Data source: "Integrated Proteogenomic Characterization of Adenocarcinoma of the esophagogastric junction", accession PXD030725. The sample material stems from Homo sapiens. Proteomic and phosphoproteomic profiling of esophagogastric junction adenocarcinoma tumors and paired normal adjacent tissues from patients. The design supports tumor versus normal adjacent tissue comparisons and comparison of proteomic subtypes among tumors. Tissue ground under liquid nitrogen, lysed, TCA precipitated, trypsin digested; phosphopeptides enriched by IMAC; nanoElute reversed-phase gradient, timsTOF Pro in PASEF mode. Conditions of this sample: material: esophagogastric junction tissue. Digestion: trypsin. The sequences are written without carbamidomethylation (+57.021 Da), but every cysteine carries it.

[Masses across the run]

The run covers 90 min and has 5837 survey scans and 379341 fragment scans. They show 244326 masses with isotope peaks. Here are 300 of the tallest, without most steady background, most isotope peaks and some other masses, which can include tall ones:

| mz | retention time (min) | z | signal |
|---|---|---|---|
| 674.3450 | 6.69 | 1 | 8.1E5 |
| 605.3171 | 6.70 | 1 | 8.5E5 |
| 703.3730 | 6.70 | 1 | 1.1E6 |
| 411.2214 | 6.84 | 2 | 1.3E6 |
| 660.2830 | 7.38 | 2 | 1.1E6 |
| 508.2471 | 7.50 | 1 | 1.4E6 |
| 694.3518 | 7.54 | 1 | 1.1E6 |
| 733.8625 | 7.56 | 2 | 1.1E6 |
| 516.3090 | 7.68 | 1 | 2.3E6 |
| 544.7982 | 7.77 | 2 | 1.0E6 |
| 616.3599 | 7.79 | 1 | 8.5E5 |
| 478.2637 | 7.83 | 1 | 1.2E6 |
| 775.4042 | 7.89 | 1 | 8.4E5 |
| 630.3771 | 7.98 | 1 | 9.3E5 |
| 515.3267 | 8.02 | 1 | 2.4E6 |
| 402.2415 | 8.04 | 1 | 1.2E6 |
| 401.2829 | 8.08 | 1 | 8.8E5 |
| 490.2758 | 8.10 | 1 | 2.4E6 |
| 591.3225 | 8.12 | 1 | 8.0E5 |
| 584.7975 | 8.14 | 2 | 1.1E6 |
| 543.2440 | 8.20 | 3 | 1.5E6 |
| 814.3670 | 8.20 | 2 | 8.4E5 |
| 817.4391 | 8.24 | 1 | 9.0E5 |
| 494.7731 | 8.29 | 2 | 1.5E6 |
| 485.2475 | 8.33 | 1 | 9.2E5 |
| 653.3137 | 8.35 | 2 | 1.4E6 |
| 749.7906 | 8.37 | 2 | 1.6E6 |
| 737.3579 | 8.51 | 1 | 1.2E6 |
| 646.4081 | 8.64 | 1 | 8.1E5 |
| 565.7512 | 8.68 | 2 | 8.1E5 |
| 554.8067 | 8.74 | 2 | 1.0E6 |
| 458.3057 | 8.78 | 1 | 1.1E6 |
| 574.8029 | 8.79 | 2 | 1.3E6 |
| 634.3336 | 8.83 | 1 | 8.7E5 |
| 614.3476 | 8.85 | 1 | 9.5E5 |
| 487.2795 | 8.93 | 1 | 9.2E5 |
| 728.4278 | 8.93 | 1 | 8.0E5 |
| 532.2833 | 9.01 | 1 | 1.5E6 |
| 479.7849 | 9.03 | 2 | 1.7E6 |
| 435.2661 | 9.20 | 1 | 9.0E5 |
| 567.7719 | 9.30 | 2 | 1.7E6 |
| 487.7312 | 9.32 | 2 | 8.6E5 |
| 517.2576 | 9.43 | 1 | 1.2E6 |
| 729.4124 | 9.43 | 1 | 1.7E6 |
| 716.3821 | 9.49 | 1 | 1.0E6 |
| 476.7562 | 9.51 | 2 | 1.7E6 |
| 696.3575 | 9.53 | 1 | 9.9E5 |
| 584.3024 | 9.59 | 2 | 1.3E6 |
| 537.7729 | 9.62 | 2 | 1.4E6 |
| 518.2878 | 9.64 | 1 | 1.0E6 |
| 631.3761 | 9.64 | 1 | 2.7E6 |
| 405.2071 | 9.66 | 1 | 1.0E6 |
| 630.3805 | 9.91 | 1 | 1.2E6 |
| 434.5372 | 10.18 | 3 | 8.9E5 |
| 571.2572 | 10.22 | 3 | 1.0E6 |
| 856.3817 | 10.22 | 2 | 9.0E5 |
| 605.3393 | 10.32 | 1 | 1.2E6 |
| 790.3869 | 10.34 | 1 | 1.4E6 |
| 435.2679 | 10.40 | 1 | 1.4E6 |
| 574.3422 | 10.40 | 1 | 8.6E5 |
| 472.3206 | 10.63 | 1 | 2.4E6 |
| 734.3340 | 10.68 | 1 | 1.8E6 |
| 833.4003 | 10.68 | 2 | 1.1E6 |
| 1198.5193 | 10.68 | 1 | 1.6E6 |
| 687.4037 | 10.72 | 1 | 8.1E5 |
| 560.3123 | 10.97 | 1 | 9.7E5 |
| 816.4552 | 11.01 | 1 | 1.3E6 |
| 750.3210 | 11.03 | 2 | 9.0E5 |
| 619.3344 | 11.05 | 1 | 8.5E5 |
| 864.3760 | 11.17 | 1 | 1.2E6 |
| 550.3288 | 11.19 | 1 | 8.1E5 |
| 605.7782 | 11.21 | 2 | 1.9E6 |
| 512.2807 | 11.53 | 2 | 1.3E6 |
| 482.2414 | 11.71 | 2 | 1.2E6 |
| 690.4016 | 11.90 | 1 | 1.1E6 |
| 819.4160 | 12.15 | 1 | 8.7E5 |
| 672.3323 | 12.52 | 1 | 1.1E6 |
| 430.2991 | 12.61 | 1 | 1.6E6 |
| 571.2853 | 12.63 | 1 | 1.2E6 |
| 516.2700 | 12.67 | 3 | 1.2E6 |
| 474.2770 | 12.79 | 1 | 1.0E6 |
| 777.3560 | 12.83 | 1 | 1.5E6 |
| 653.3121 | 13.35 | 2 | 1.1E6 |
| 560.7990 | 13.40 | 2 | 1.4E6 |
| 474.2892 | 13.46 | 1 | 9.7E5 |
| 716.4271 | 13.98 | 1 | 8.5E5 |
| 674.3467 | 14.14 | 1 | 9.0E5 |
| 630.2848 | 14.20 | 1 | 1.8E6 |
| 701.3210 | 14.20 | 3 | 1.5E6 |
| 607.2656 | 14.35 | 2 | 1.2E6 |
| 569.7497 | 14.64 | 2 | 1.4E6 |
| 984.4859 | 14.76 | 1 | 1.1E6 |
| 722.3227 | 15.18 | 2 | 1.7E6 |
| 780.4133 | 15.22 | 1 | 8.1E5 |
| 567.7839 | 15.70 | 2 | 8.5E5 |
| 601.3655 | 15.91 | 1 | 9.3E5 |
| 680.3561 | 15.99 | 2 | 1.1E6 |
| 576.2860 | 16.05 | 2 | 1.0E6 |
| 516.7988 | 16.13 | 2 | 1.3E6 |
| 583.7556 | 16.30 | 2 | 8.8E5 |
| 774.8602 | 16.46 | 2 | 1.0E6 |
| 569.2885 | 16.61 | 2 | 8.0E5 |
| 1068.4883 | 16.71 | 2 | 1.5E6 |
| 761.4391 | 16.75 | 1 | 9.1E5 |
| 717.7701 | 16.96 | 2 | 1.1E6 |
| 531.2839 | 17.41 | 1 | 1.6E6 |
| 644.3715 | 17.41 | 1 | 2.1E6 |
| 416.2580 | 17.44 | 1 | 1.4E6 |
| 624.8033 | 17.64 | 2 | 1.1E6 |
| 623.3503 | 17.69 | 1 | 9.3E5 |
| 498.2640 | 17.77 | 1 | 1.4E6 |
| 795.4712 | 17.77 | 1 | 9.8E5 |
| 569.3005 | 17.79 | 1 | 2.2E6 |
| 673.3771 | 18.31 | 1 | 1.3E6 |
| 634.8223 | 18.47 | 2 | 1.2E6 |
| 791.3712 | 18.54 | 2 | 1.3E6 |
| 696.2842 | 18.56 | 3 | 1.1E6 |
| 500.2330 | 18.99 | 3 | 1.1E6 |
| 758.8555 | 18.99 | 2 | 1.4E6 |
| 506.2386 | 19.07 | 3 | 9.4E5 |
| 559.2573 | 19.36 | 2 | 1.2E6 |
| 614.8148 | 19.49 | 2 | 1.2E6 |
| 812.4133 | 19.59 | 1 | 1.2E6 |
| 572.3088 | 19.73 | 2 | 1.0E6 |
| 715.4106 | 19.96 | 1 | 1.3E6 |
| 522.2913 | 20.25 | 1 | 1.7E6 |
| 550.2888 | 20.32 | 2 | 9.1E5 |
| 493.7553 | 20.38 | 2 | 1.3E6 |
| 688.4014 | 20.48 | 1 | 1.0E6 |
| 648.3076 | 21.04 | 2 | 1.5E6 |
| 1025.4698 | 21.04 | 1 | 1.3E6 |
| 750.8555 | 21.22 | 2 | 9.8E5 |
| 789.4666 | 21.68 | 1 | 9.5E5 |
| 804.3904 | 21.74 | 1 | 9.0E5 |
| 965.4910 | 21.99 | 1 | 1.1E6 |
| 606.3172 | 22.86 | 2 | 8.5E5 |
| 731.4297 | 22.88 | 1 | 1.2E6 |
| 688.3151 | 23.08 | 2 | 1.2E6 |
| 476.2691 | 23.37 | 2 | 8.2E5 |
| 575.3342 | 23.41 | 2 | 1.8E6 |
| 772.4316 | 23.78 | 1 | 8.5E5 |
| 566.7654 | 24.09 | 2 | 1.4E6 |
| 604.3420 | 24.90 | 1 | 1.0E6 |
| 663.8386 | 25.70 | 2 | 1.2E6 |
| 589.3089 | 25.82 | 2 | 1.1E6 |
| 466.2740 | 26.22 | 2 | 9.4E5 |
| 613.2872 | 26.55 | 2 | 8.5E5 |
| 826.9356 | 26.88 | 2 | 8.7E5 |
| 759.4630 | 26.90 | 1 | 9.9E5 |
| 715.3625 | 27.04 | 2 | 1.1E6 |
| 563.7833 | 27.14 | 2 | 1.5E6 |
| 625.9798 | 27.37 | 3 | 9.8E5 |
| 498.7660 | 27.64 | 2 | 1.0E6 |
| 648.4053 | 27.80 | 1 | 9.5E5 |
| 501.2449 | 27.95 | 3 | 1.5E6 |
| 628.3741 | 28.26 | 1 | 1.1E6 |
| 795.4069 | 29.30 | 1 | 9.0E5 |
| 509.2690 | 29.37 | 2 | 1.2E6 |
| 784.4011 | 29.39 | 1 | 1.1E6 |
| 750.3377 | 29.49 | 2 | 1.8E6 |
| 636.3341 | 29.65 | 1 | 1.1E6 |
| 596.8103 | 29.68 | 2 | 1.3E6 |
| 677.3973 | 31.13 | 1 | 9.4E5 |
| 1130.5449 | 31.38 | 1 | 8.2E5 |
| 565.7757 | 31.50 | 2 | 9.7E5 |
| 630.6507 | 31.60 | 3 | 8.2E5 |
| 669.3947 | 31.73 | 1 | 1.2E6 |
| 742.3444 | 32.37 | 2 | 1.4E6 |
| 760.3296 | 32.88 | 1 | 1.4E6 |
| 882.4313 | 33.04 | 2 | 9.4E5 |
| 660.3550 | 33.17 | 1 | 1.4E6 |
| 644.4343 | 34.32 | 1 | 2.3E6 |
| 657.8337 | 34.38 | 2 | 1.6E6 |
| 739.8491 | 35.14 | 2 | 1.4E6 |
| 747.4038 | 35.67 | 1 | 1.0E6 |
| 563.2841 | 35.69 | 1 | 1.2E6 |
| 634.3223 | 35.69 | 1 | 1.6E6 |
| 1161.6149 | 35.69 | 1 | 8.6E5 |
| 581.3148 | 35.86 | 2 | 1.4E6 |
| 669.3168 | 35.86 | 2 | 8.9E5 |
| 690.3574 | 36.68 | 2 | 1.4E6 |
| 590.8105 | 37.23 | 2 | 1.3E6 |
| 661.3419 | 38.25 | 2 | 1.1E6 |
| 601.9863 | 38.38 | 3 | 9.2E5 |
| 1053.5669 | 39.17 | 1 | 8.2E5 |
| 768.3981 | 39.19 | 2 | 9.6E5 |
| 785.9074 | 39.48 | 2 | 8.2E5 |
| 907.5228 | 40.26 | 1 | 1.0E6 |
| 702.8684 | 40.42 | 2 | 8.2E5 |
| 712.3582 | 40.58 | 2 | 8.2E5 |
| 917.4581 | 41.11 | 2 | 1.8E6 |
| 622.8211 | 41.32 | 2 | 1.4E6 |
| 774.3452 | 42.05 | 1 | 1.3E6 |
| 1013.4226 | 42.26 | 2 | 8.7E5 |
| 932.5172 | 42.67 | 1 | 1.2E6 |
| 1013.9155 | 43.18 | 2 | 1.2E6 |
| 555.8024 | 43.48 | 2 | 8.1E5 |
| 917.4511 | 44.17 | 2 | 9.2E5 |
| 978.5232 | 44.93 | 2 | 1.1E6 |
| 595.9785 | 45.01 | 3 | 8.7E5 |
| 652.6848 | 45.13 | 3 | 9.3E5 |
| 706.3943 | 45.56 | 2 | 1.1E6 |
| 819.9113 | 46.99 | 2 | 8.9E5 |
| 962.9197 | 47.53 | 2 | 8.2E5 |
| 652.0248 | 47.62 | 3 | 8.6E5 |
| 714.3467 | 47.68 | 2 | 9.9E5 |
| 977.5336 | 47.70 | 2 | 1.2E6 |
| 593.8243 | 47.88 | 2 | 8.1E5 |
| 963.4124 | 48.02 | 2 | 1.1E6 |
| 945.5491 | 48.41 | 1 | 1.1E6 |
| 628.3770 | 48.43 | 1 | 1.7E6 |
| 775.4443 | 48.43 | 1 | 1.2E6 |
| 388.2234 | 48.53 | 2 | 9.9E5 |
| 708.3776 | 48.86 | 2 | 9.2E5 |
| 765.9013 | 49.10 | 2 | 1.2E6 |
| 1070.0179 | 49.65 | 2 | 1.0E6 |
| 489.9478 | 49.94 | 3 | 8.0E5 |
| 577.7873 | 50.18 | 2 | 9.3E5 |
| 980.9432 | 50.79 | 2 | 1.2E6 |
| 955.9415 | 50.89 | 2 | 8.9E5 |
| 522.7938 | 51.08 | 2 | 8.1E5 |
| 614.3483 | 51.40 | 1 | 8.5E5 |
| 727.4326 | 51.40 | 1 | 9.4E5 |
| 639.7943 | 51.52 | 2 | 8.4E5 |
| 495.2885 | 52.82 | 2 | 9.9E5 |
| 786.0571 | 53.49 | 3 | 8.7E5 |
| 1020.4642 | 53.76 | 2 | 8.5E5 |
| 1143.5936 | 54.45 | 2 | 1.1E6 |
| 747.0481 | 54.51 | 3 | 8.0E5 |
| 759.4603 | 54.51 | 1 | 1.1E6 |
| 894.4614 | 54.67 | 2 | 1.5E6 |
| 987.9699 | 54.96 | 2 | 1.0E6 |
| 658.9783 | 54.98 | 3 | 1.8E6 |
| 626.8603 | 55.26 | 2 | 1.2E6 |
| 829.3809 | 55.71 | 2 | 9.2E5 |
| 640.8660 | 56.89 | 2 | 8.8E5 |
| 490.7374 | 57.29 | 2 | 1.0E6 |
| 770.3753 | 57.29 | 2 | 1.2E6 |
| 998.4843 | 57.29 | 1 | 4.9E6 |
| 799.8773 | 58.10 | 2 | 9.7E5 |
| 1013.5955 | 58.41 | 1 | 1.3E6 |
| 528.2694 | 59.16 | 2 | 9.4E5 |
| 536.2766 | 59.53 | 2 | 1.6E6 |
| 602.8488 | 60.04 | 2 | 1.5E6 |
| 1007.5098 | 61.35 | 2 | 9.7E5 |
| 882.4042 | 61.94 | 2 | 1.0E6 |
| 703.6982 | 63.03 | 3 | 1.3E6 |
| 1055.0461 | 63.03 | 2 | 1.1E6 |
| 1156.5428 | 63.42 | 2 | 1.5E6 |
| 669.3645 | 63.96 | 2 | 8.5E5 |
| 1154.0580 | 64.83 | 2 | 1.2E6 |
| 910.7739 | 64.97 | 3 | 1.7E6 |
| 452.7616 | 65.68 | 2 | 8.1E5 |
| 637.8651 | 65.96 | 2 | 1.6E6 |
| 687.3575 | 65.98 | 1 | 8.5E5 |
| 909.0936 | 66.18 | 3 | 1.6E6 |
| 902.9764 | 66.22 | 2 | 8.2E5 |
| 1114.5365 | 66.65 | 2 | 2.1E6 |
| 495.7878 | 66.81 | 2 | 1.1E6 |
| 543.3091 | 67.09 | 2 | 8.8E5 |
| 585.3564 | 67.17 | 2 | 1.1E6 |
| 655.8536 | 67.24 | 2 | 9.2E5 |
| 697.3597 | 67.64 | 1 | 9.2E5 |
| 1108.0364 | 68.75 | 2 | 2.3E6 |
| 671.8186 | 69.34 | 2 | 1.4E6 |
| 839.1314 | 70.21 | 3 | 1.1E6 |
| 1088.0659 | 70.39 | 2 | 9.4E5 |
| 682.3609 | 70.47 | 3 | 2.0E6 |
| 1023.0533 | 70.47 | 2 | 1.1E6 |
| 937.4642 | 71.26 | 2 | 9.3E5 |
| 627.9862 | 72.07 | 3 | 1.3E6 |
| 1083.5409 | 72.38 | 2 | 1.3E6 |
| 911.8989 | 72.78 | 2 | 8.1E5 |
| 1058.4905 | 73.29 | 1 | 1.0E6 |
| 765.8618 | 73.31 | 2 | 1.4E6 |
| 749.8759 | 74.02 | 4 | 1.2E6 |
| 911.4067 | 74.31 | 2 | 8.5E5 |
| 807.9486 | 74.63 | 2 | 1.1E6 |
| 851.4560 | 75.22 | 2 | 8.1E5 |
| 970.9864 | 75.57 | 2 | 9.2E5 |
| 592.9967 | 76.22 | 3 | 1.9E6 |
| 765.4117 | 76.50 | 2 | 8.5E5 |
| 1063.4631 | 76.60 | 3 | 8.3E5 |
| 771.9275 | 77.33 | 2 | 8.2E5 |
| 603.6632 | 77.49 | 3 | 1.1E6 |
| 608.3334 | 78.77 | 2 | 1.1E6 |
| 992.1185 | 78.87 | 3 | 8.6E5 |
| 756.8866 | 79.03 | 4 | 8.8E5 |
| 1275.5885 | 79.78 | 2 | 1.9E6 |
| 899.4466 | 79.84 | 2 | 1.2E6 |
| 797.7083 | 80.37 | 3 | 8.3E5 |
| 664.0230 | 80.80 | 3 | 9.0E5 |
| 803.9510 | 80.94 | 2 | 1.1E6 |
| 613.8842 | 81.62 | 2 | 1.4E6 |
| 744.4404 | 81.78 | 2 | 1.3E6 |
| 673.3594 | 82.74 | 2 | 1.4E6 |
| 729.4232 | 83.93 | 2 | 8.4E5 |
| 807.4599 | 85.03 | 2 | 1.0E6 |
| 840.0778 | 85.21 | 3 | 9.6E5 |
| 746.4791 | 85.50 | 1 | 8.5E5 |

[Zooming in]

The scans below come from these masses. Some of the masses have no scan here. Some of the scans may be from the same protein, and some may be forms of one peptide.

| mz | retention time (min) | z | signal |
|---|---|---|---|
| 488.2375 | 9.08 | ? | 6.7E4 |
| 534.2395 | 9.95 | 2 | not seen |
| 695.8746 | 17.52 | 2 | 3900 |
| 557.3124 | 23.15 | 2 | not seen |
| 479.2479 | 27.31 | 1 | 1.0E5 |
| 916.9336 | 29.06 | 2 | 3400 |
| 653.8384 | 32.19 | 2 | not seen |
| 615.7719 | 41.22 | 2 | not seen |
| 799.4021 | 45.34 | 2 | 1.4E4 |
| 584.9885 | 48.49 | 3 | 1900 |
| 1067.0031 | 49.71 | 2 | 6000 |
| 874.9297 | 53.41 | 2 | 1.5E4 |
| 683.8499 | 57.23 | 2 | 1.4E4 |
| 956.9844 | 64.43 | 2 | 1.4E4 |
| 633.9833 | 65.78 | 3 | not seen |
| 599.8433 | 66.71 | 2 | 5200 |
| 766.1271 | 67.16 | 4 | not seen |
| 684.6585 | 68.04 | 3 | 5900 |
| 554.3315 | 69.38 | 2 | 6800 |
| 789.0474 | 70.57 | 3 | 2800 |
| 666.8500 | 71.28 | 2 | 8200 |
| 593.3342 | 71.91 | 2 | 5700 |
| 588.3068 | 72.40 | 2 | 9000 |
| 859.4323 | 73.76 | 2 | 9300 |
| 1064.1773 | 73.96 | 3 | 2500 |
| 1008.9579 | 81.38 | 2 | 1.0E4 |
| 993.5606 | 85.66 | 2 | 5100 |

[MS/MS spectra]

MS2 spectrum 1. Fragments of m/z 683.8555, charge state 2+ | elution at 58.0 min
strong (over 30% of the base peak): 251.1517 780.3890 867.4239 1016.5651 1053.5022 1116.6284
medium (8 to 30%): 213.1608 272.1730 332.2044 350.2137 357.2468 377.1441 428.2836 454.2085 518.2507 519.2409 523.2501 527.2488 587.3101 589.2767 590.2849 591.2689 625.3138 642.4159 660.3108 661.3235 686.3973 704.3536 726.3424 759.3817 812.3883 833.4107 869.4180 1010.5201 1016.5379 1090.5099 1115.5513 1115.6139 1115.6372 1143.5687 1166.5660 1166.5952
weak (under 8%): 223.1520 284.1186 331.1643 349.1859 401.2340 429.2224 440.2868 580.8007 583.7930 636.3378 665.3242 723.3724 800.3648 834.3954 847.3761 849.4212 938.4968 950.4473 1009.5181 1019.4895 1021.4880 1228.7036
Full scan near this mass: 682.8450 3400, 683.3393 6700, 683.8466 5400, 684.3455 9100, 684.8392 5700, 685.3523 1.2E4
Putative IDs: {"VTLWSGSLSSAMK": 0.99}
Source protein: WD repeat- and FYVE domain-containing protein 4 (WDFY4, Q6ZS81)
Identified fragments: 349.1859 (y3); 523.2501 (y5); 636.3378 (y6); 723.3724 (y7); 780.3890 (y8); 867.4239 (y9); 1053.5022 (y10); 527.2488 (y10 2+); 1166.5952 (y11); 583.7930 (y11 2+); 587.3101 (b5); 849.4212 (y9-H2O); 518.2507 (y10-H2O 2+); 625.3138 (y12-H2O 2+)
Probable second peptide in the scan: HIVPACFLAPLK, charge 2, m/z 683.39; its peaks: 251.1517 (b2); 357.2468 (y3); 428.2836 (y4); 1009.5181 (b9); 1228.7036 (y11)

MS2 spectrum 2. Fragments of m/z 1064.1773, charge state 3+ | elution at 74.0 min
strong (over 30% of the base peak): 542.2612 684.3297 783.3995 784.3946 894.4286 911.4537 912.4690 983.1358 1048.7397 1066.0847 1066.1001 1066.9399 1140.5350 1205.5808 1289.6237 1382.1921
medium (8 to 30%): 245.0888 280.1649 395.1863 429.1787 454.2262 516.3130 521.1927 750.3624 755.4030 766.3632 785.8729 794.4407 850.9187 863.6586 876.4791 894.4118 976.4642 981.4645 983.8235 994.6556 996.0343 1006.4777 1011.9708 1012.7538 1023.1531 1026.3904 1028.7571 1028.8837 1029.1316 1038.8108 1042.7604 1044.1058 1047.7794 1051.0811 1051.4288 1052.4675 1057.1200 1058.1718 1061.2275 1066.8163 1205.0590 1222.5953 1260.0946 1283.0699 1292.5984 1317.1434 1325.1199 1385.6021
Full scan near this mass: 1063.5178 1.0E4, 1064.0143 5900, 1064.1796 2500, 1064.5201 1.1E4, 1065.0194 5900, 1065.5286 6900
Putative IDs: {"NEGQLAAVQPDVPHGGQSSSPTALWDMLER": 0.90}
Source protein: WD repeat- and FYVE domain-containing protein 4 (WDFY4, Q6ZS81)
Identified fragments: 1140.5350 (y21 2+); 1289.6237 (y24 2+); 1325.1199 (y25 2+); 429.1787 (b4); 542.2612 (b5); 684.3297 (b7); 783.3995 (b8); 911.4537 (b9); 1222.5953 (b12); 785.8729 (b16 2+); 976.4642 (y18-NH3 2+); 766.3632 (b8-NH3); 894.4286 (b9-NH3); 1205.5808 (b12-NH3); 755.4030 (a8); 1058.1718 (precursor-H2O 3+)

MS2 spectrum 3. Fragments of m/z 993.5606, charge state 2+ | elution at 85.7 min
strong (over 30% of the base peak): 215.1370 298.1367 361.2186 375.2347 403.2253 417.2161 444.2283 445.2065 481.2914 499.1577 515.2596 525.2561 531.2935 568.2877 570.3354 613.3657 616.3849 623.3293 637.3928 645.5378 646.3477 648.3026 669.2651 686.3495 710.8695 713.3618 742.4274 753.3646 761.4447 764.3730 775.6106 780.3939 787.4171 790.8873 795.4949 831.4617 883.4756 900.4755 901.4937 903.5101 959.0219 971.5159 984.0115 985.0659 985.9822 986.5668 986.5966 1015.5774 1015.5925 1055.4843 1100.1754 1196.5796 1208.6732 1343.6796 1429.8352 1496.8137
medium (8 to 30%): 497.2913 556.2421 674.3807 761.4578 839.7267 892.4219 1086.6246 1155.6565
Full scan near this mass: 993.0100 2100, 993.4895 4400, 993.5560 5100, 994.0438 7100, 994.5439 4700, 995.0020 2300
Putative IDs: {"APEFLQTLAIAAFPLGAQK": 0.90}
Source protein: WD repeat- and FYVE domain-containing protein 4 (WDFY4, Q6ZS81)
Identified fragments: 403.2253 (y4); 613.3657 (y6); 831.4617 (y8); 1015.5925 (y10); 1086.6246 (y11); 298.1367 (b3); 445.2065 (b4); 686.3495 (b6); 900.4755 (b8); 971.5159 (b9); 1155.6565 (b11); 1208.6732 (b12-H2O)

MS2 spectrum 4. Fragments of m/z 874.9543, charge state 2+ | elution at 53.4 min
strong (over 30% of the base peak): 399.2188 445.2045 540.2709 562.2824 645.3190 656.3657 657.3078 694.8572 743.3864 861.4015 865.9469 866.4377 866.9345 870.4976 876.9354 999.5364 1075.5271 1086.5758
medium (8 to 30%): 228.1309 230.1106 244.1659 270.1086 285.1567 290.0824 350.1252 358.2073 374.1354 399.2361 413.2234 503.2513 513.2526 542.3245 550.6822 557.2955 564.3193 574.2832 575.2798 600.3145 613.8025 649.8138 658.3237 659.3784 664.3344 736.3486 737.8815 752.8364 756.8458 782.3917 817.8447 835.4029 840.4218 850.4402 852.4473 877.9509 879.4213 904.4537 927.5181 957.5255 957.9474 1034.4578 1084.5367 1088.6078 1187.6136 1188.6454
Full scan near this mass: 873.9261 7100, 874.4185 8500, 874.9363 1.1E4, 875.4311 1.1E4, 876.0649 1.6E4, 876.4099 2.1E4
Putative IDs: {"VLADYTSETLNLANPK": 0.99}
Source protein: WD repeat- and FYVE domain-containing protein 4 (WDFY4, Q6ZS81)
Identified fragments: 244.1659 (y2); 358.2073 (y3); 542.3245 (y5); 656.3657 (y6); 870.4976 (y8); 999.5364 (y9); 1086.5758 (y10); 1187.6136 (y11); 399.2188 (b4); 562.2824 (b5); 645.3190 (b6-H2O); 861.4015 (b8-H2O); 1075.5271 (b10-H2O); 865.9469 (precursor-H2O 2+); 866.4377 (precursor-NH3 2+); 866.9345 (precursor-NH3 2+ 13C)

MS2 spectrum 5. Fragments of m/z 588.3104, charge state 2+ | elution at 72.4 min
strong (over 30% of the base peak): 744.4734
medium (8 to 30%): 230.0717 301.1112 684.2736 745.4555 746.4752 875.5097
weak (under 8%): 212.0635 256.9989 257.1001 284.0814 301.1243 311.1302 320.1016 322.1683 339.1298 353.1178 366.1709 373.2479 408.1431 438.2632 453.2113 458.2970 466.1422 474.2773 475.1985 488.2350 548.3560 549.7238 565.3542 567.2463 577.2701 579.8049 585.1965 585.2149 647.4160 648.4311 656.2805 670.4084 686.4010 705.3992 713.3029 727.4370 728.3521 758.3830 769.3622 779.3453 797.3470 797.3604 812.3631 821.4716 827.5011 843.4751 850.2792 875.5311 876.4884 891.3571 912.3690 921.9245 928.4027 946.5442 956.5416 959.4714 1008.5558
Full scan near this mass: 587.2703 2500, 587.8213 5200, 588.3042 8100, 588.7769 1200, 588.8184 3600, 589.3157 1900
Putative IDs: {"DNAMPVFLLR": 0.99}
Source protein: WD repeat- and FYVE domain-containing protein 4 (WDFY4, Q6ZS81)
Identified fragments: 548.3560 (y4); 647.4160 (y5); 744.4734 (y6); 875.5097 (y7); 438.2632 (y7 2+); 946.5442 (y8); 230.0717 (b2); 301.1112 (b3); 727.4370 (y6-NH3); 212.0635 (b2-H2O); 284.0814 (b3-NH3); 579.8049 (precursor-NH3 2+)

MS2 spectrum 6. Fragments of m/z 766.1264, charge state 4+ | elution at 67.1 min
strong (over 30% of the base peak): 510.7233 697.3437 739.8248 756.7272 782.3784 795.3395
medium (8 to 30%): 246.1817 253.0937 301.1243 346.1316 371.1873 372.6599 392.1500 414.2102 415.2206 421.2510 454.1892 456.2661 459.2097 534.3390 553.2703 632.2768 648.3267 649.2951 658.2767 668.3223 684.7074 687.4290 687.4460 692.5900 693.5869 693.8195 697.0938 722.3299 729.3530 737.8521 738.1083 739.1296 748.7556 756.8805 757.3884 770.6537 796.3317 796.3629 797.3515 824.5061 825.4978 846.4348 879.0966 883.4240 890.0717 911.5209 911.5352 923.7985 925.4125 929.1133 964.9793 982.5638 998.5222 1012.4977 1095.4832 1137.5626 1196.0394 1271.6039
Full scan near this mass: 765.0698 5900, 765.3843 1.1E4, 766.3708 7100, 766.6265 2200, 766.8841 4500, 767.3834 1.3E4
Putative IDs: {"LYHEDHPQLSEEIQCSLASHIQSLVK": 0.99}
Source protein: WD repeat- and FYVE domain-containing protein 4 (WDFY4, Q6ZS81)
Identified fragments: 246.1817 (y2); 687.4460 (y6); 824.5061 (y7); 911.5352 (y8); 456.2661 (y8 2+); 982.5638 (y9); 964.9793 (y17 2+); 883.4240 (y23 3+); 929.1133 (y24 3+); 697.0938 (y24 4+); 737.8521 (y25 4+); 414.2102 (b3); 658.2767 (b5); 795.3395 (b6); 510.7233 (b8 2+); 739.8248 (b12 2+); 796.3629 (b13 2+); 371.1873 (EIQ internal); 697.3437 (y24 4+ 13C); 738.1083 (y25 4+ 13C)

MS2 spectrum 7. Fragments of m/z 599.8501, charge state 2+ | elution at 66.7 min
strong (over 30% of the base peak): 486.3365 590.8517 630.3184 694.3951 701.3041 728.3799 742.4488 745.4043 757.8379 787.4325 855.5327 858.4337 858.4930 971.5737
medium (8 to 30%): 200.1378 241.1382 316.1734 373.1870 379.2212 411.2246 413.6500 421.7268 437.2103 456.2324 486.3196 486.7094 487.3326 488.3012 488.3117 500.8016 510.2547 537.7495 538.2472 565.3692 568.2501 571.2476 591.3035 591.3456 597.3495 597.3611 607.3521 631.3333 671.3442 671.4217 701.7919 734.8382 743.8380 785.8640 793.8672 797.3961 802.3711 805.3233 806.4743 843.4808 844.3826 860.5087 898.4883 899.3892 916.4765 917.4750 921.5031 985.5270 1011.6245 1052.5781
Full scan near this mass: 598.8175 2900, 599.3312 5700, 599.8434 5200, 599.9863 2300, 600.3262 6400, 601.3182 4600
Putative IDs: {"QVILQELLDK": 0.99}
Source protein: WD repeat- and FYVE domain-containing protein 4 (WDFY4, Q6ZS81)
Identified fragments: 488.3117 (y4); 745.4043 (y6); 858.4930 (y7); 971.5737 (y8); 1052.5781 (b9); 728.3799 (y6-NH3); 806.4743 (b7-H2O); 200.1378 (a2); 590.8517 (precursor-H2O 2+); 591.3456 (precursor-NH3 2+)

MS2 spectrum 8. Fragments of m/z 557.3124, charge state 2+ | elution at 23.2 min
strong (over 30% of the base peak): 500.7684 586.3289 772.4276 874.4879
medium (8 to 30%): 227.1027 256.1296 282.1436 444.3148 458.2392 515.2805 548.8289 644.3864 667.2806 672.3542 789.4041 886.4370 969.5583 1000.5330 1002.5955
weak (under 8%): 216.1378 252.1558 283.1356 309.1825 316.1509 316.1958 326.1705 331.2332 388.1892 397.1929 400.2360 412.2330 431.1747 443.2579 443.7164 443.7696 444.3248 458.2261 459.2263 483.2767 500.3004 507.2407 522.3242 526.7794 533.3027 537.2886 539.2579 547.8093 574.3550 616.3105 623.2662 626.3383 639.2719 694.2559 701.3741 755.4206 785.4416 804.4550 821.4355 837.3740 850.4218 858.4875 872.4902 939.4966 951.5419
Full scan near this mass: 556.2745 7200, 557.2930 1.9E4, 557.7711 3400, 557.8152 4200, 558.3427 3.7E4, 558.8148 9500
Putative IDs: {"IDLSVKPGER": 0.99}
Source protein: WD repeat- and FYVE domain-containing protein 4 (WDFY4, Q6ZS81)
Identified fragments: 458.2392 (y4); 586.3289 (y5); 772.4276 (y7); 443.2579 (y8 2+); 1000.5330 (y9); 500.7684 (y9 2+); 939.4966 (b9)

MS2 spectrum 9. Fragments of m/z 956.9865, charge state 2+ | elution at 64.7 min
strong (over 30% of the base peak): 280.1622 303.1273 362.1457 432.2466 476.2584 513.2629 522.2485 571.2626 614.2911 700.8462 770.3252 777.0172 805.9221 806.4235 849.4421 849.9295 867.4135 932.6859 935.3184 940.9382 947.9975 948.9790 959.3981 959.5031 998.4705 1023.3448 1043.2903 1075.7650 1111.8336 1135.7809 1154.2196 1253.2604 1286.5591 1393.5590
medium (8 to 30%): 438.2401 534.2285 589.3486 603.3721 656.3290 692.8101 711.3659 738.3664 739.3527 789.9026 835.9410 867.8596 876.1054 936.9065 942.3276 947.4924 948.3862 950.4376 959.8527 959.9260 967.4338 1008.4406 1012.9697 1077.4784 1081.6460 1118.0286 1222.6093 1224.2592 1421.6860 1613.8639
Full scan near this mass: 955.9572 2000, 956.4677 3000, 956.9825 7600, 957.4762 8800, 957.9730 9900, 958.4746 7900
Putative IDs: {"SQSPLPEQSPCLLPGFR": 0.99}
Source protein: WD repeat- and FYVE domain-containing protein 4 (WDFY4, Q6ZS81)
Identified fragments: 476.2584 (y4); 589.3486 (y5); 959.5031 (y8); 700.8462 (y12 2+); 805.9221 (y14 2+); 849.4421 (y15 2+); 303.1273 (b3); 513.2629 (b5); 739.3527 (b7); 867.4135 (b8); 711.3659 (a7); 806.4235 (y14 2+ 13C)

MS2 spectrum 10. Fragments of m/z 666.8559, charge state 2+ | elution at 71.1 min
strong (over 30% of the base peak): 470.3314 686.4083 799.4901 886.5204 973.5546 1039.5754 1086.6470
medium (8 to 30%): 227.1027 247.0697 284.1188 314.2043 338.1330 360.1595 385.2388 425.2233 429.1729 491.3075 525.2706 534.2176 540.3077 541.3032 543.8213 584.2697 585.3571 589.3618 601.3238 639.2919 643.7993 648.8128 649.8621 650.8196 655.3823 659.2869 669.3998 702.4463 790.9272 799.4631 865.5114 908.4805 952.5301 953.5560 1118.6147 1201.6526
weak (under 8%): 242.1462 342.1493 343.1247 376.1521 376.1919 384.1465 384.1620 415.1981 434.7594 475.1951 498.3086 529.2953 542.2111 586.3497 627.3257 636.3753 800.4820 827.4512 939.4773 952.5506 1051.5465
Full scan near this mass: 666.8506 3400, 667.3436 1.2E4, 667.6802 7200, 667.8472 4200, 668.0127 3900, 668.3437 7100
Putative IDs: {"MDLSSITDPLIK": 0.99}
Source protein: WD repeat- and FYVE domain-containing protein 4 (WDFY4, Q6ZS81)
Identified fragments: 470.3314 (y4); 585.3571 (y5); 686.4083 (y6); 799.4901 (y7); 886.5204 (y8); 973.5546 (y9); 1086.6470 (y10); 543.8213 (y10 2+); 1201.6526 (y11); 360.1595 (b3); 534.2176 (b5); 434.7594 (y8-H2O 2+); 342.1493 (b3-H2O); 429.1729 (b4-H2O)

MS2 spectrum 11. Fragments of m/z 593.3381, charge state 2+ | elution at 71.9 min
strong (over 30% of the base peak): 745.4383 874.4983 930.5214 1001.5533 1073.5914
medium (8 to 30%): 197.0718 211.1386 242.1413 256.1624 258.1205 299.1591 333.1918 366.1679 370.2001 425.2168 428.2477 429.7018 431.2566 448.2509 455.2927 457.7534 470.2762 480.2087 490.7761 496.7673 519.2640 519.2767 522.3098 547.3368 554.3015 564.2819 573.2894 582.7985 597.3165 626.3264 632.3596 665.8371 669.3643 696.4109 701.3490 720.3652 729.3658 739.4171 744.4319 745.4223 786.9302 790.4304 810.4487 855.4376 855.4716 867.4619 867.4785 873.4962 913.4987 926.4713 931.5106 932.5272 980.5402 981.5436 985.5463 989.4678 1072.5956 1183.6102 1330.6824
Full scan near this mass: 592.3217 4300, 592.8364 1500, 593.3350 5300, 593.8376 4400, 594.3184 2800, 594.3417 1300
Putative IDs: {"LAAGQLLWWK": 0.99}
Source protein: WD repeat- and FYVE domain-containing protein 4 (WDFY4, Q6ZS81)
Identified fragments: 333.1918 (y2); 519.2767 (y3); 632.3596 (y4); 745.4383 (y5); 873.4962 (y6); 930.5214 (y7); 1001.5533 (y8); 1072.5956 (y9); 256.1624 (b3); 913.4987 (y7-NH3)

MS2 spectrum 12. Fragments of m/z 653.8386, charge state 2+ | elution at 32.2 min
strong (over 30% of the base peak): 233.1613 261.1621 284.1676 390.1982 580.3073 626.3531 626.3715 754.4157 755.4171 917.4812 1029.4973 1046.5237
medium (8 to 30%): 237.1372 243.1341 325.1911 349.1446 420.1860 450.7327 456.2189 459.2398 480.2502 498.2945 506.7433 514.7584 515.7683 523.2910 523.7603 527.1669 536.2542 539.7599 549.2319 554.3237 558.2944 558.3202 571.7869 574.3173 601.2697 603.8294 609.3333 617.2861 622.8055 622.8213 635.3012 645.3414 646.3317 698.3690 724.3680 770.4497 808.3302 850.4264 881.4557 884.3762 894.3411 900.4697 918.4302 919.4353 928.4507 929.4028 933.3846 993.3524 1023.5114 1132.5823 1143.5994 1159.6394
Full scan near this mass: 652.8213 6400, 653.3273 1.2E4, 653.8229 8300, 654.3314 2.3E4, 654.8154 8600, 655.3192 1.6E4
Putative IDs: {"FLEYQQLTHK": 0.99}
Source protein: WD repeat- and FYVE domain-containing protein 4 (WDFY4, Q6ZS81)
Identified fragments: 284.1676 (y2); 498.2945 (y4); 626.3531 (y5); 754.4157 (y6); 917.4812 (y7); 459.2398 (y7 2+); 1046.5237 (y8); 523.7603 (y8 2+); 580.3073 (y9 2+); 261.1621 (b2); 390.1982 (b3); 1023.5114 (b8); 609.3333 (y5-NH3); 900.4697 (y7-NH3); 450.7327 (y7-NH3 2+); 1029.4973 (y8-NH3); 514.7584 (y8-H2O 2+); 571.7869 (b9-H2O 2+); 233.1613 (a2); 645.3414 (precursor-NH3 2+); 243.1341 (LE internal); 420.1860 (YQQ internal); 480.2502 (QLTH internal)

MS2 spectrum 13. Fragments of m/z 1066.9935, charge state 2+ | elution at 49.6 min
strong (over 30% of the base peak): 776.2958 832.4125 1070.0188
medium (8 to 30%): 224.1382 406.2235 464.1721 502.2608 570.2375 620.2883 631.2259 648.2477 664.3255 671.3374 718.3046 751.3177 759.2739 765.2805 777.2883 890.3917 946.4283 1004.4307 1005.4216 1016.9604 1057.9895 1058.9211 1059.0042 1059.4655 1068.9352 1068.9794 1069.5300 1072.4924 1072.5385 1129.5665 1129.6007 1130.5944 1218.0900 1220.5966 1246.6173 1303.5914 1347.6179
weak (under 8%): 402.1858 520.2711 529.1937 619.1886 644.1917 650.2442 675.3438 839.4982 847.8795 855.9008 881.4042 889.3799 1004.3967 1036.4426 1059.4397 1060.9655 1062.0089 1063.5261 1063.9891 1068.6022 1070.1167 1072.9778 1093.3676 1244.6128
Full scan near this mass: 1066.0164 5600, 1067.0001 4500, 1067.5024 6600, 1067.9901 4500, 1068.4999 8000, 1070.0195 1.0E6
Putative IDs: {"QICMDGALDPSLPAGSQTSGK": 0.90}
Source protein: WD repeat- and FYVE domain-containing protein 4 (WDFY4, Q6ZS81)
Identified fragments: 520.2711 (y5); 664.3255 (y7); 832.4125 (y9); 1129.6007 (y12); 1244.6128 (y13); 946.4283 (y19 2+); 402.1858 (b3); 648.2477 (b5); 776.2958 (b7); 889.3799 (b8); 1004.4307 (b9); 502.2608 (y5-H2O); 224.1382 (b2-H2O); 631.2259 (b5-NH3); 759.2739 (b7-NH3); 1057.9895 (precursor-H2O 2+)

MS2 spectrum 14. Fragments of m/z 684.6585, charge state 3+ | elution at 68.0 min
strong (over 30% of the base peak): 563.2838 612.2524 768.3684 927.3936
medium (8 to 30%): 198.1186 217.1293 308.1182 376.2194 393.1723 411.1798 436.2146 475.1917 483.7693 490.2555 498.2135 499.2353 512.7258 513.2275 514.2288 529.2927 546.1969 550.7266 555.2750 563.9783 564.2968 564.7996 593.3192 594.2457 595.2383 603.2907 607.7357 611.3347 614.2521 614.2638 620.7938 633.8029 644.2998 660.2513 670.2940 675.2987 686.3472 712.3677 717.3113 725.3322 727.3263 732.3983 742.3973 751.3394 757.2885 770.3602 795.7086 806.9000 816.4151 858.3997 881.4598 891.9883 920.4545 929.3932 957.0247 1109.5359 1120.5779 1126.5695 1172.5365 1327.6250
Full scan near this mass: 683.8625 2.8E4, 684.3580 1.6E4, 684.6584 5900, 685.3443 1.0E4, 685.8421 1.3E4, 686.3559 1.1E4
Putative IDs: {"HCLSNISDPFIFNLCSK": 0.99}
Source protein: WD repeat- and FYVE domain-containing protein 4 (WDFY4, Q6ZS81)
Identified fragments: 768.3684 (y6); 881.4598 (y7); 563.2838 (y9 2+); 620.7938 (y10 2+); 1327.6250 (y11); 411.1798 (b3); 498.2135 (b4); 612.2524 (b5); 725.3322 (b6); 927.3936 (b8); 512.7258 (b9 2+); 603.2907 (y5-H2O); 751.3394 (y6-NH3); 393.1723 (b3-H2O); 594.2457 (b5-H2O); 595.2383 (b5-NH3); 633.8029 (b11-H2O 2+); 475.1917 (CLSN internal); 513.2275 (b9 2+ 13C)

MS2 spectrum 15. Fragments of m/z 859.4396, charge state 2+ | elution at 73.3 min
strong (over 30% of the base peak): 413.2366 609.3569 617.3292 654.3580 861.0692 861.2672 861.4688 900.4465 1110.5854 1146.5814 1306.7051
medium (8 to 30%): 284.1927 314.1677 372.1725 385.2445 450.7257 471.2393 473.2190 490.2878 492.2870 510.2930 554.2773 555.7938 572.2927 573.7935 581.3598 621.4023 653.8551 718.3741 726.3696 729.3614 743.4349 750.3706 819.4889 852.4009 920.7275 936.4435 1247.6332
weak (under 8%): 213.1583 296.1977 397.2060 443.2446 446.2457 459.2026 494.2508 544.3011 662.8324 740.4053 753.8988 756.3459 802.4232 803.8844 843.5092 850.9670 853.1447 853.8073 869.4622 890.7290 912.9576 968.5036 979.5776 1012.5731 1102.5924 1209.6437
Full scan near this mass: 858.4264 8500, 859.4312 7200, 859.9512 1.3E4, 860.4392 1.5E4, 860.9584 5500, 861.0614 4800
Putative IDs: {"IEEVTPLWEETMLK": 0.90}
Source protein: WD repeat- and FYVE domain-containing protein 4 (WDFY4, Q6ZS81)
Identified fragments: 492.2870 (y4); 750.3706 (y6); 936.4435 (y7); 1146.5814 (y9); 573.7935 (y9 2+); 1247.6332 (y10); 372.1725 (b3); 471.2393 (b4); 572.2927 (b5); 968.5036 (b8); 729.3614 (y12-H2O 2+); 554.2773 (b5-H2O); 443.2446 (a4)
Probable second peptide in the scan: VLAEPVPLPADPMELK, charge 2, m/z 859.97; its peaks: 213.1583 (b2); 413.2366 (b4); 510.2930 (b5); 609.3569 (b6); 617.3292 (y5); 819.4889 (b8); 900.4465 (y8); 1110.5854 (y10); 1209.6437 (y11); 1306.7051 (y12)

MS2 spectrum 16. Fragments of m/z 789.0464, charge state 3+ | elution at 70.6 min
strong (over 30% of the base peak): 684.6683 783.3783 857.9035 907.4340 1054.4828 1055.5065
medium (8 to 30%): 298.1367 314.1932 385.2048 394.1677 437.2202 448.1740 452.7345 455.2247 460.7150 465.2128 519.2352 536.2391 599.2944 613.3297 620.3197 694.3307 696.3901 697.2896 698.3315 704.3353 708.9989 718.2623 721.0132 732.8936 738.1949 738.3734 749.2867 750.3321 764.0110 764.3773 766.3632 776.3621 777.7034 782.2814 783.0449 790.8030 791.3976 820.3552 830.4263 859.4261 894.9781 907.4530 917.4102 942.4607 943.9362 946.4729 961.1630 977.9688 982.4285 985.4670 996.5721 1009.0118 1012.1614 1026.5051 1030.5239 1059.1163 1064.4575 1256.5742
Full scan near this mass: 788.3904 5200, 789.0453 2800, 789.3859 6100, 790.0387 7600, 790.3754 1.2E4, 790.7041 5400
Putative IDs: {"QQGPAAVDAVNIFHPYFYGDR": 0.90}
Source protein: WD repeat- and FYVE domain-containing protein 4 (WDFY4, Q6ZS81)
Identified fragments: 820.3552 (y6); 917.4102 (y7); 1054.4828 (y8); 764.3773 (y12 2+); 942.4607 (y16 2+); 977.9688 (y17 2+); 1026.5051 (y18 2+); 684.6683 (y18 3+); 519.2352 (y8-NH3 2+); 394.1677 (b4-NH3); 465.2128 (b5-NH3); 536.2391 (b6-NH3); 750.3321 (b8-NH3); 783.0449 (precursor-H2O 3+); 783.3783 (precursor-NH3 3+)

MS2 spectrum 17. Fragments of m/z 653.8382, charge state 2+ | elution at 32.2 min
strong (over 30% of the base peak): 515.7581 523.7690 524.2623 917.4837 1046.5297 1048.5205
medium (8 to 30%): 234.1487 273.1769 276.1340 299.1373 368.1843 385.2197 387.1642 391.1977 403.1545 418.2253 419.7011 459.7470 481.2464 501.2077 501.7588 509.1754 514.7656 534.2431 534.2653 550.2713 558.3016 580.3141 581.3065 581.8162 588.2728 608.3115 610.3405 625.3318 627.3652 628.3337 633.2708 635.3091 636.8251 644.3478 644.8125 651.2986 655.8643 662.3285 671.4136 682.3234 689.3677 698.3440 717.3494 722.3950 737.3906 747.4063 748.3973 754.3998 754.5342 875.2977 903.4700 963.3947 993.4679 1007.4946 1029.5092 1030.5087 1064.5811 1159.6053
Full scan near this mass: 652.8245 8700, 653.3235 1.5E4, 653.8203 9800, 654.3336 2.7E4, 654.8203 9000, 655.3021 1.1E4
Same precursor as scan 12 and at about the same time. Shared peaks include scan 12's y7, y8, y8 2+ and y9 2+.
Putative IDs: {"FLEYQQLTHK": 0.90}
Source protein: WD repeat- and FYVE domain-containing protein 4 (WDFY4, Q6ZS81)
Identified fragments: 385.2197 (y3); 917.4837 (y7); 1046.5297 (y8); 523.7690 (y8 2+); 1159.6053 (y9); 580.3141 (y9 2+); 737.3906 (y6-NH3); 1029.5092 (y8-NH3); 514.7656 (y8-H2O 2+); 1030.5087 (y8-NH3 13C)

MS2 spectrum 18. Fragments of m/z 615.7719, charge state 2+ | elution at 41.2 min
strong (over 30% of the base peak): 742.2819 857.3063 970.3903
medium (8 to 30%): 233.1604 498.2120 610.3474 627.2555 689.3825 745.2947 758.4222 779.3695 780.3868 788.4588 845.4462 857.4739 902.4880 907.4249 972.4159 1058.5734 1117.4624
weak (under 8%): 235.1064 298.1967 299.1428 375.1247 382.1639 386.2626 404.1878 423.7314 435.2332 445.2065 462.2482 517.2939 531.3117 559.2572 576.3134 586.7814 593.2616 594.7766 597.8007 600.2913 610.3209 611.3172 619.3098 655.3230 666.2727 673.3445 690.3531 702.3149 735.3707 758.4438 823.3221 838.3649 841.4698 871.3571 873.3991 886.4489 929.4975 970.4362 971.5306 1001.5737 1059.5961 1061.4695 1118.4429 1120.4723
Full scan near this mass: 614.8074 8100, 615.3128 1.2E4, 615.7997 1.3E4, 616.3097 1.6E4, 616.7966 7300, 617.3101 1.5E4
Putative IDs: {"IFLDDECYR": 0.99}
Source protein: WD repeat- and FYVE domain-containing protein 4 (WDFY4, Q6ZS81)
Identified fragments: 498.2120 (y3); 627.2555 (y4); 742.2819 (y5); 857.3063 (y6); 970.3903 (y7); 1117.4624 (y8)

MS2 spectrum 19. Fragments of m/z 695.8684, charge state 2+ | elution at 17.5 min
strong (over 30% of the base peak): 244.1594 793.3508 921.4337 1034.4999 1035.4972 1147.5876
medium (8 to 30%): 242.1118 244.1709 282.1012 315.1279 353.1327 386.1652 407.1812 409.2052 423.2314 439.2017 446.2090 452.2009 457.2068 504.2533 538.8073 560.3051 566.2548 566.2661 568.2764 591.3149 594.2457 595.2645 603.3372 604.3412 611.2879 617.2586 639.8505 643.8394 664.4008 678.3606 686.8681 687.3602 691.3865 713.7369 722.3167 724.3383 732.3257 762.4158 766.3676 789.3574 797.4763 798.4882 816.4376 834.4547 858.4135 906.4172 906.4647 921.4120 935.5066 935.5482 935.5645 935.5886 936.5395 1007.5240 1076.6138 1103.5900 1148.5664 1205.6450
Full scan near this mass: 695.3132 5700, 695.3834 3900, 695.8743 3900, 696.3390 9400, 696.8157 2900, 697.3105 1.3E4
Putative IDs: {"NAEAAHQAQLIPK": 0.99}
Source protein: WD repeat- and FYVE domain-containing protein 4 (WDFY4, Q6ZS81)
Identified fragments: 244.1594 (y2); 797.4763 (y7); 1076.6138 (y10); 538.8073 (y10 2+); 1205.6450 (y11); 603.3372 (y11 2+); 315.1279 (b3); 386.1652 (b4); 457.2068 (b5); 722.3167 (b7); 793.3508 (b8); 921.4120 (b9); 1034.4999 (b10); 1147.5876 (b11); 439.2017 (b5-H2O); 452.2009 (b9-H2O 2+); 686.8681 (precursor-H2O 2+); 687.3602 (precursor-NH3 2+)

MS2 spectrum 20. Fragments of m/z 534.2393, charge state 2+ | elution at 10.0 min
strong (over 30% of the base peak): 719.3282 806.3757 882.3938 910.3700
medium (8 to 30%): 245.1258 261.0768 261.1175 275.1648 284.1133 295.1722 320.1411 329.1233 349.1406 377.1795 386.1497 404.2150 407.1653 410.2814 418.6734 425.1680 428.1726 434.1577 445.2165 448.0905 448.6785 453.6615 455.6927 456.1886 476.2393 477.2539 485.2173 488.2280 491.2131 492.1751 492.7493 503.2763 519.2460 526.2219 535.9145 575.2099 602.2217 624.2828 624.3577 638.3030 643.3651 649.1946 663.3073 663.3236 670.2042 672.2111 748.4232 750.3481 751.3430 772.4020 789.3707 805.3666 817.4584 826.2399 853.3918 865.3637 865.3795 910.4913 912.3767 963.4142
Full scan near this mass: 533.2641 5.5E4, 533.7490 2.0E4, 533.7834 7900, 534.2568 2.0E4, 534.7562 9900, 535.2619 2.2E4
Putative IDs: {"NAYNEVDSR": 0.98}
Source protein: WD repeat- and FYVE domain-containing protein 4 (WDFY4, Q6ZS81)
Identified fragments: 377.1795 (y3); 476.2393 (y4); 719.3282 (y6); 882.3938 (y7); 245.1258 (y2-NH3); 865.3637 (y7-NH3); 575.2099 (b5-NH3)

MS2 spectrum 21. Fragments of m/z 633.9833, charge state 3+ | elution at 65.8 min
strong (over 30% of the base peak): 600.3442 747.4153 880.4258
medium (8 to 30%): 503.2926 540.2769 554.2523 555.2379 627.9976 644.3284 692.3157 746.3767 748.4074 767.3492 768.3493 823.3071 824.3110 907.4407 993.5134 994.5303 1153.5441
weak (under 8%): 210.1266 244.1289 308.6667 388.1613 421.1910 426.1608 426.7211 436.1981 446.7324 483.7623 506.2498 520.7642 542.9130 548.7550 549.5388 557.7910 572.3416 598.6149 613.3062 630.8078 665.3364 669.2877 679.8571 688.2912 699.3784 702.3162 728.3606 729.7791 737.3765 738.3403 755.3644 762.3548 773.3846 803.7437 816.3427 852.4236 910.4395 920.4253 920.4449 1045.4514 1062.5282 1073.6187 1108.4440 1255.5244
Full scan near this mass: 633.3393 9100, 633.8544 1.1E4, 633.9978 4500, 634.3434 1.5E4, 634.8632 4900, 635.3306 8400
Putative IDs: {"AWEHSVGIICFPSLQR": 0.90}
Source protein: WD repeat- and FYVE domain-containing protein 4 (WDFY4, Q6ZS81)
Identified fragments: 503.2926 (y4); 600.3442 (y5); 747.4153 (y6); 907.4407 (y7); 767.3492 (b7); 880.4258 (b8); 993.5134 (b9); 1153.5441 (b10); 679.8571 (y12-H2O 2+); 692.3157 (b6-H2O); 244.1289 (SVG internal); 421.1910 (ICF internal)

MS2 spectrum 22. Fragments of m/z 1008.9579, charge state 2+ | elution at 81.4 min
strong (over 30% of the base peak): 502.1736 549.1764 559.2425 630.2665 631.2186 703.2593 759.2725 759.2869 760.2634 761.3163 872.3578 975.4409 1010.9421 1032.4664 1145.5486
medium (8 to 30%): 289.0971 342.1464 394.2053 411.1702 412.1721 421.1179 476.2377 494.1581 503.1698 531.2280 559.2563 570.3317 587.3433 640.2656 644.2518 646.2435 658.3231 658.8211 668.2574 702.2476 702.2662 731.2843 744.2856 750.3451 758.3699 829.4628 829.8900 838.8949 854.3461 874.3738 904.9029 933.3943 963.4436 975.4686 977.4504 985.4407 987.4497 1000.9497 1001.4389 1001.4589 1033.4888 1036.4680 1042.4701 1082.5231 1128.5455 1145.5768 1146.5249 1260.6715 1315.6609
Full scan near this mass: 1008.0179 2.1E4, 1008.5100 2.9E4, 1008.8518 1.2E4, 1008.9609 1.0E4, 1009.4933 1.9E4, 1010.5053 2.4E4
Putative IDs: {"(pyro)-QVMCEAGLLGTLMASCHR": 0.99}
Source protein: WD repeat- and FYVE domain-containing protein 4 (WDFY4, Q6ZS81)
Identified fragments: 559.2425 (y4); 630.2665 (y5); 761.3163 (y6); 975.4409 (y8); 1032.4664 (y9); 1145.5486 (y10); 1315.6609 (y12); 658.3231 (y12 2+); 758.3699 (y14 2+); 342.1464 (b3); 502.1736 (b4); 631.2186 (b5); 702.2662 (b6); 759.2869 (b7); 872.3578 (b8); 985.4407 (b9); 1042.4701 (b10); 744.2856 (y6-NH3); 1128.5455 (y10-NH3); 829.8900 (y15-NH3 2+); 854.3461 (b8-H2O); 731.2843 (a7); 421.1179 (MCE internal); 658.8211 (y12 2+ 13C)

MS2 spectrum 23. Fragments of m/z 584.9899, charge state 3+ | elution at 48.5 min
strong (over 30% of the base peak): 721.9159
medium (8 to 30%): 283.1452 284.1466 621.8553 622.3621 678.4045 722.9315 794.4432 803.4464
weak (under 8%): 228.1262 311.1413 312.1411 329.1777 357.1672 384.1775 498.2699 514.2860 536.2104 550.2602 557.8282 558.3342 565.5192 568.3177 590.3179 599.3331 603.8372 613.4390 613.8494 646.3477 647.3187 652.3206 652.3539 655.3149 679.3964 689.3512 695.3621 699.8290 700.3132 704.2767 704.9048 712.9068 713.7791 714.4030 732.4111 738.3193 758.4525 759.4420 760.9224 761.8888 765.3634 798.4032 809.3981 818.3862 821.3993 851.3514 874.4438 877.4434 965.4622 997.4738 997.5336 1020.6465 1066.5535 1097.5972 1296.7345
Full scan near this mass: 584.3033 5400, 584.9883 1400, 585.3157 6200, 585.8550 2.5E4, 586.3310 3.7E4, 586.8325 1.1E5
Putative IDs: {"FYSLQSLRPSQVTVK": 0.99}
Source protein: WD repeat- and FYVE domain-containing protein 4 (WDFY4, Q6ZS81)
Identified fragments: 758.4525 (y7); 557.8282 (y10 2+); 621.8553 (y11 2+); 678.4045 (y12 2+); 721.9159 (y13 2+); 803.4464 (y14 2+); 311.1413 (b2); 498.2699 (b8 2+); 590.3179 (b10 2+); 712.9068 (y13-H2O 2+); 794.4432 (y14-H2O 2+); 695.3621 (b12-NH3 2+); 283.1452 (a2); 622.3621 (y11 2+ 13C)

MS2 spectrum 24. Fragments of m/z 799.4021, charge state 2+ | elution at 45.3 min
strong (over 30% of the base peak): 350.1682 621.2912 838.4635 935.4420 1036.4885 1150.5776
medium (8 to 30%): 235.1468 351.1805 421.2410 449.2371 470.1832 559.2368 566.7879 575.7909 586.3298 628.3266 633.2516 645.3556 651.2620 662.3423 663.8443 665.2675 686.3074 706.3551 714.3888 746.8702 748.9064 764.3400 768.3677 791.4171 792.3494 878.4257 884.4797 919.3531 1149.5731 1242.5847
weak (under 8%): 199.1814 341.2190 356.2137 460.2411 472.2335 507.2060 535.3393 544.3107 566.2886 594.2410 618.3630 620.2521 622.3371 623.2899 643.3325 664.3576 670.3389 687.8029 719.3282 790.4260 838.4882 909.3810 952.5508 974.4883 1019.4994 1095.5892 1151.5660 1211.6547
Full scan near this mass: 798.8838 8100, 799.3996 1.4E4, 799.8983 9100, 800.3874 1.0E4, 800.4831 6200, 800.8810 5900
Putative IDs: {"SVYVLTGTDSETLGR": 0.99}
Source protein: WD repeat- and FYVE domain-containing protein 4 (WDFY4, Q6ZS81)
Identified fragments: 662.3423 (y6); 878.4257 (y8); 935.4420 (y9); 1036.4885 (y10); 1149.5731 (y11); 706.3551 (y13 2+); 350.1682 (b3); 449.2371 (b4); 566.2886 (y11-H2O 2+); 544.3107 (b5-H2O); 645.3556 (b6-H2O); 421.2410 (a4); 566.7879 (y11-H2O 2+ 13C); 1150.5776 (y11 13C)

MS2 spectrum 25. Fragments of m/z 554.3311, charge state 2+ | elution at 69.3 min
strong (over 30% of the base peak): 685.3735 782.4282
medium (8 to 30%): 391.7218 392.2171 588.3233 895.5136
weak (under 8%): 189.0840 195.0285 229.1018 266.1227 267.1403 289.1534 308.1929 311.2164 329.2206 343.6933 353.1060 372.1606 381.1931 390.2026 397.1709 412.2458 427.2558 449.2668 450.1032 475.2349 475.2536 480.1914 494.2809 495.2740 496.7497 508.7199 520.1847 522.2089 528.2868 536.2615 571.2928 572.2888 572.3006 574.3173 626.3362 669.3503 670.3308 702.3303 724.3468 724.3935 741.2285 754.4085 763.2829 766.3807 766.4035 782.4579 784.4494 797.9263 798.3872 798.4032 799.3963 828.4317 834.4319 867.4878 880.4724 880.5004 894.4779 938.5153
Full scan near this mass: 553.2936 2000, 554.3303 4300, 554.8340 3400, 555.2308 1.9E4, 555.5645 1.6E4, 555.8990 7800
Putative IDs: {"VLLPPLWNR": 0.99}
Source protein: WD repeat- and FYVE domain-containing protein 4 (WDFY4, Q6ZS81)
Identified fragments: 475.2349 (y3); 588.3233 (y4); 685.3735 (y5); 782.4282 (y6); 391.7218 (y6 2+); 895.5136 (y7); 571.2928 (y4-NH3)

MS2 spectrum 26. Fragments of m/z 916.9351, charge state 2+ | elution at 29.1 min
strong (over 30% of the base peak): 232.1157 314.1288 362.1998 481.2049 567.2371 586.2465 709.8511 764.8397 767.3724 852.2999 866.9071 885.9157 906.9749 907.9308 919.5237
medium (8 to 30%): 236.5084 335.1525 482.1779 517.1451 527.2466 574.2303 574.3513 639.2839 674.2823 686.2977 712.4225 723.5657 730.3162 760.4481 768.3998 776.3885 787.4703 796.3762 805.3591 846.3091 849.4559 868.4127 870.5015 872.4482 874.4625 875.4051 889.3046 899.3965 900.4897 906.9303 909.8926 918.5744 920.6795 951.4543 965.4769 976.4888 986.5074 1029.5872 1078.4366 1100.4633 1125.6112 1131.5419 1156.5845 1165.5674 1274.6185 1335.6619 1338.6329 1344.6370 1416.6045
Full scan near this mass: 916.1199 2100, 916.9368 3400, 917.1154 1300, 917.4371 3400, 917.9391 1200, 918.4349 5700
Putative IDs: {"HCTVSTCLDGQVIGSAK": 0.98}
Source protein: WD repeat- and FYVE domain-containing protein 4 (WDFY4, Q6ZS81)
Identified fragments: 362.1998 (y4); 574.3513 (y6); 874.4625 (y9); 1335.6619 (y13); 768.3998 (y15 2+); 686.2977 (b6); 846.3091 (b7); 764.8397 (b14 2+); 567.2371 (b5-H2O); 907.9308 (precursor-H2O 2+)

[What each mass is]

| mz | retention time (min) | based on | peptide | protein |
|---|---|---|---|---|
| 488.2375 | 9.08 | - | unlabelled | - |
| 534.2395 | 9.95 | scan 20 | NAYNEVDSR | WDFY4 |
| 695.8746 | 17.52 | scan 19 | NAEAAHQAQLIPK | WDFY4 |
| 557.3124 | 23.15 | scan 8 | IDLSVKPGER | WDFY4 |
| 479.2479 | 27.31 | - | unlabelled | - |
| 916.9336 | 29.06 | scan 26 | HCTVSTCLDGQVIGSAK | WDFY4 |
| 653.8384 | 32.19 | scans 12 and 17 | FLEYQQLTHK | WDFY4 |
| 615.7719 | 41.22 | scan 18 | IFLDDECYR | WDFY4 |
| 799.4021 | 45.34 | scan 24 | SVYVLTGTDSETLGR | WDFY4 |
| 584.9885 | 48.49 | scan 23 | FYSLQSLRPSQVTVK | WDFY4 |
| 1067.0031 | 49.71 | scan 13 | QICMDGALDPSLPAGSQTSGK | WDFY4 |
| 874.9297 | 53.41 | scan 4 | VLADYTSETLNLANPK | WDFY4 |
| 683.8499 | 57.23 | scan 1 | VTLWSGSLSSAMK | WDFY4 |
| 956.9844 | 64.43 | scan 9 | SQSPLPEQSPCLLPGFR | WDFY4 |
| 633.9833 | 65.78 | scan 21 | AWEHSVGIICFPSLQR | WDFY4 |
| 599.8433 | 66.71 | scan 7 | QVILQELLDK | WDFY4 |
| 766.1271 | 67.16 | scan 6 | LYHEDHPQLSEEIQCSLASHIQSLVK | WDFY4 |
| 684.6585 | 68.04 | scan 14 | HCLSNISDPFIFNLCSK | WDFY4 |
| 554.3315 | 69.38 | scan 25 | VLLPPLWNR | WDFY4 |
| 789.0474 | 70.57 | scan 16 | QQGPAAVDAVNIFHPYFYGDR | WDFY4 |
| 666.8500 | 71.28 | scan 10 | MDLSSITDPLIK | WDFY4 |
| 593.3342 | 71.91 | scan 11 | LAAGQLLWWK | WDFY4 |
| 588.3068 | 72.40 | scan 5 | DNAMPVFLLR | WDFY4 |
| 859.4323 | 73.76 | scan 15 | IEEVTPLWEETMLK | WDFY4 |
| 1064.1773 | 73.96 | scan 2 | NEGQLAAVQPDVPHGGQSSSPTALWDMLER | WDFY4 |
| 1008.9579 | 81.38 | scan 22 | (pyro)-QVMCEAGLLGTLMASCHR | WDFY4 |
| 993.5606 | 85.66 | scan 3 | APEFLQTLAIAAFPLGAQK | WDFY4 |

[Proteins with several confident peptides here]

- Scans 1, 2, 3, 4, 5, 6, 7, 8, 9, 10, 11, 12, 13, 14, 15, 16, 17, 18, 19, 20, 21, 22, 23, 24, 25 and 26: 25 peptides of WD repeat- and FYVE domain-containing protein 4 (WDFY4, Q6ZS81). These scans cover residues 20-49, 51-60, 79-94, 121-130, 143-157, 576-584, 844-869, 875-892, 1176-1192, 1305-1313, 1325-1334, 1500-1512, 1567-1587, 1686-1702, 1817-1835, 2143-2152, 2156-2169, 2194-2206, 2378-2387, 2435-2451, 2576-2591, 2764-2796, 2847-2861 and 2895-2903 of its 3184 residues.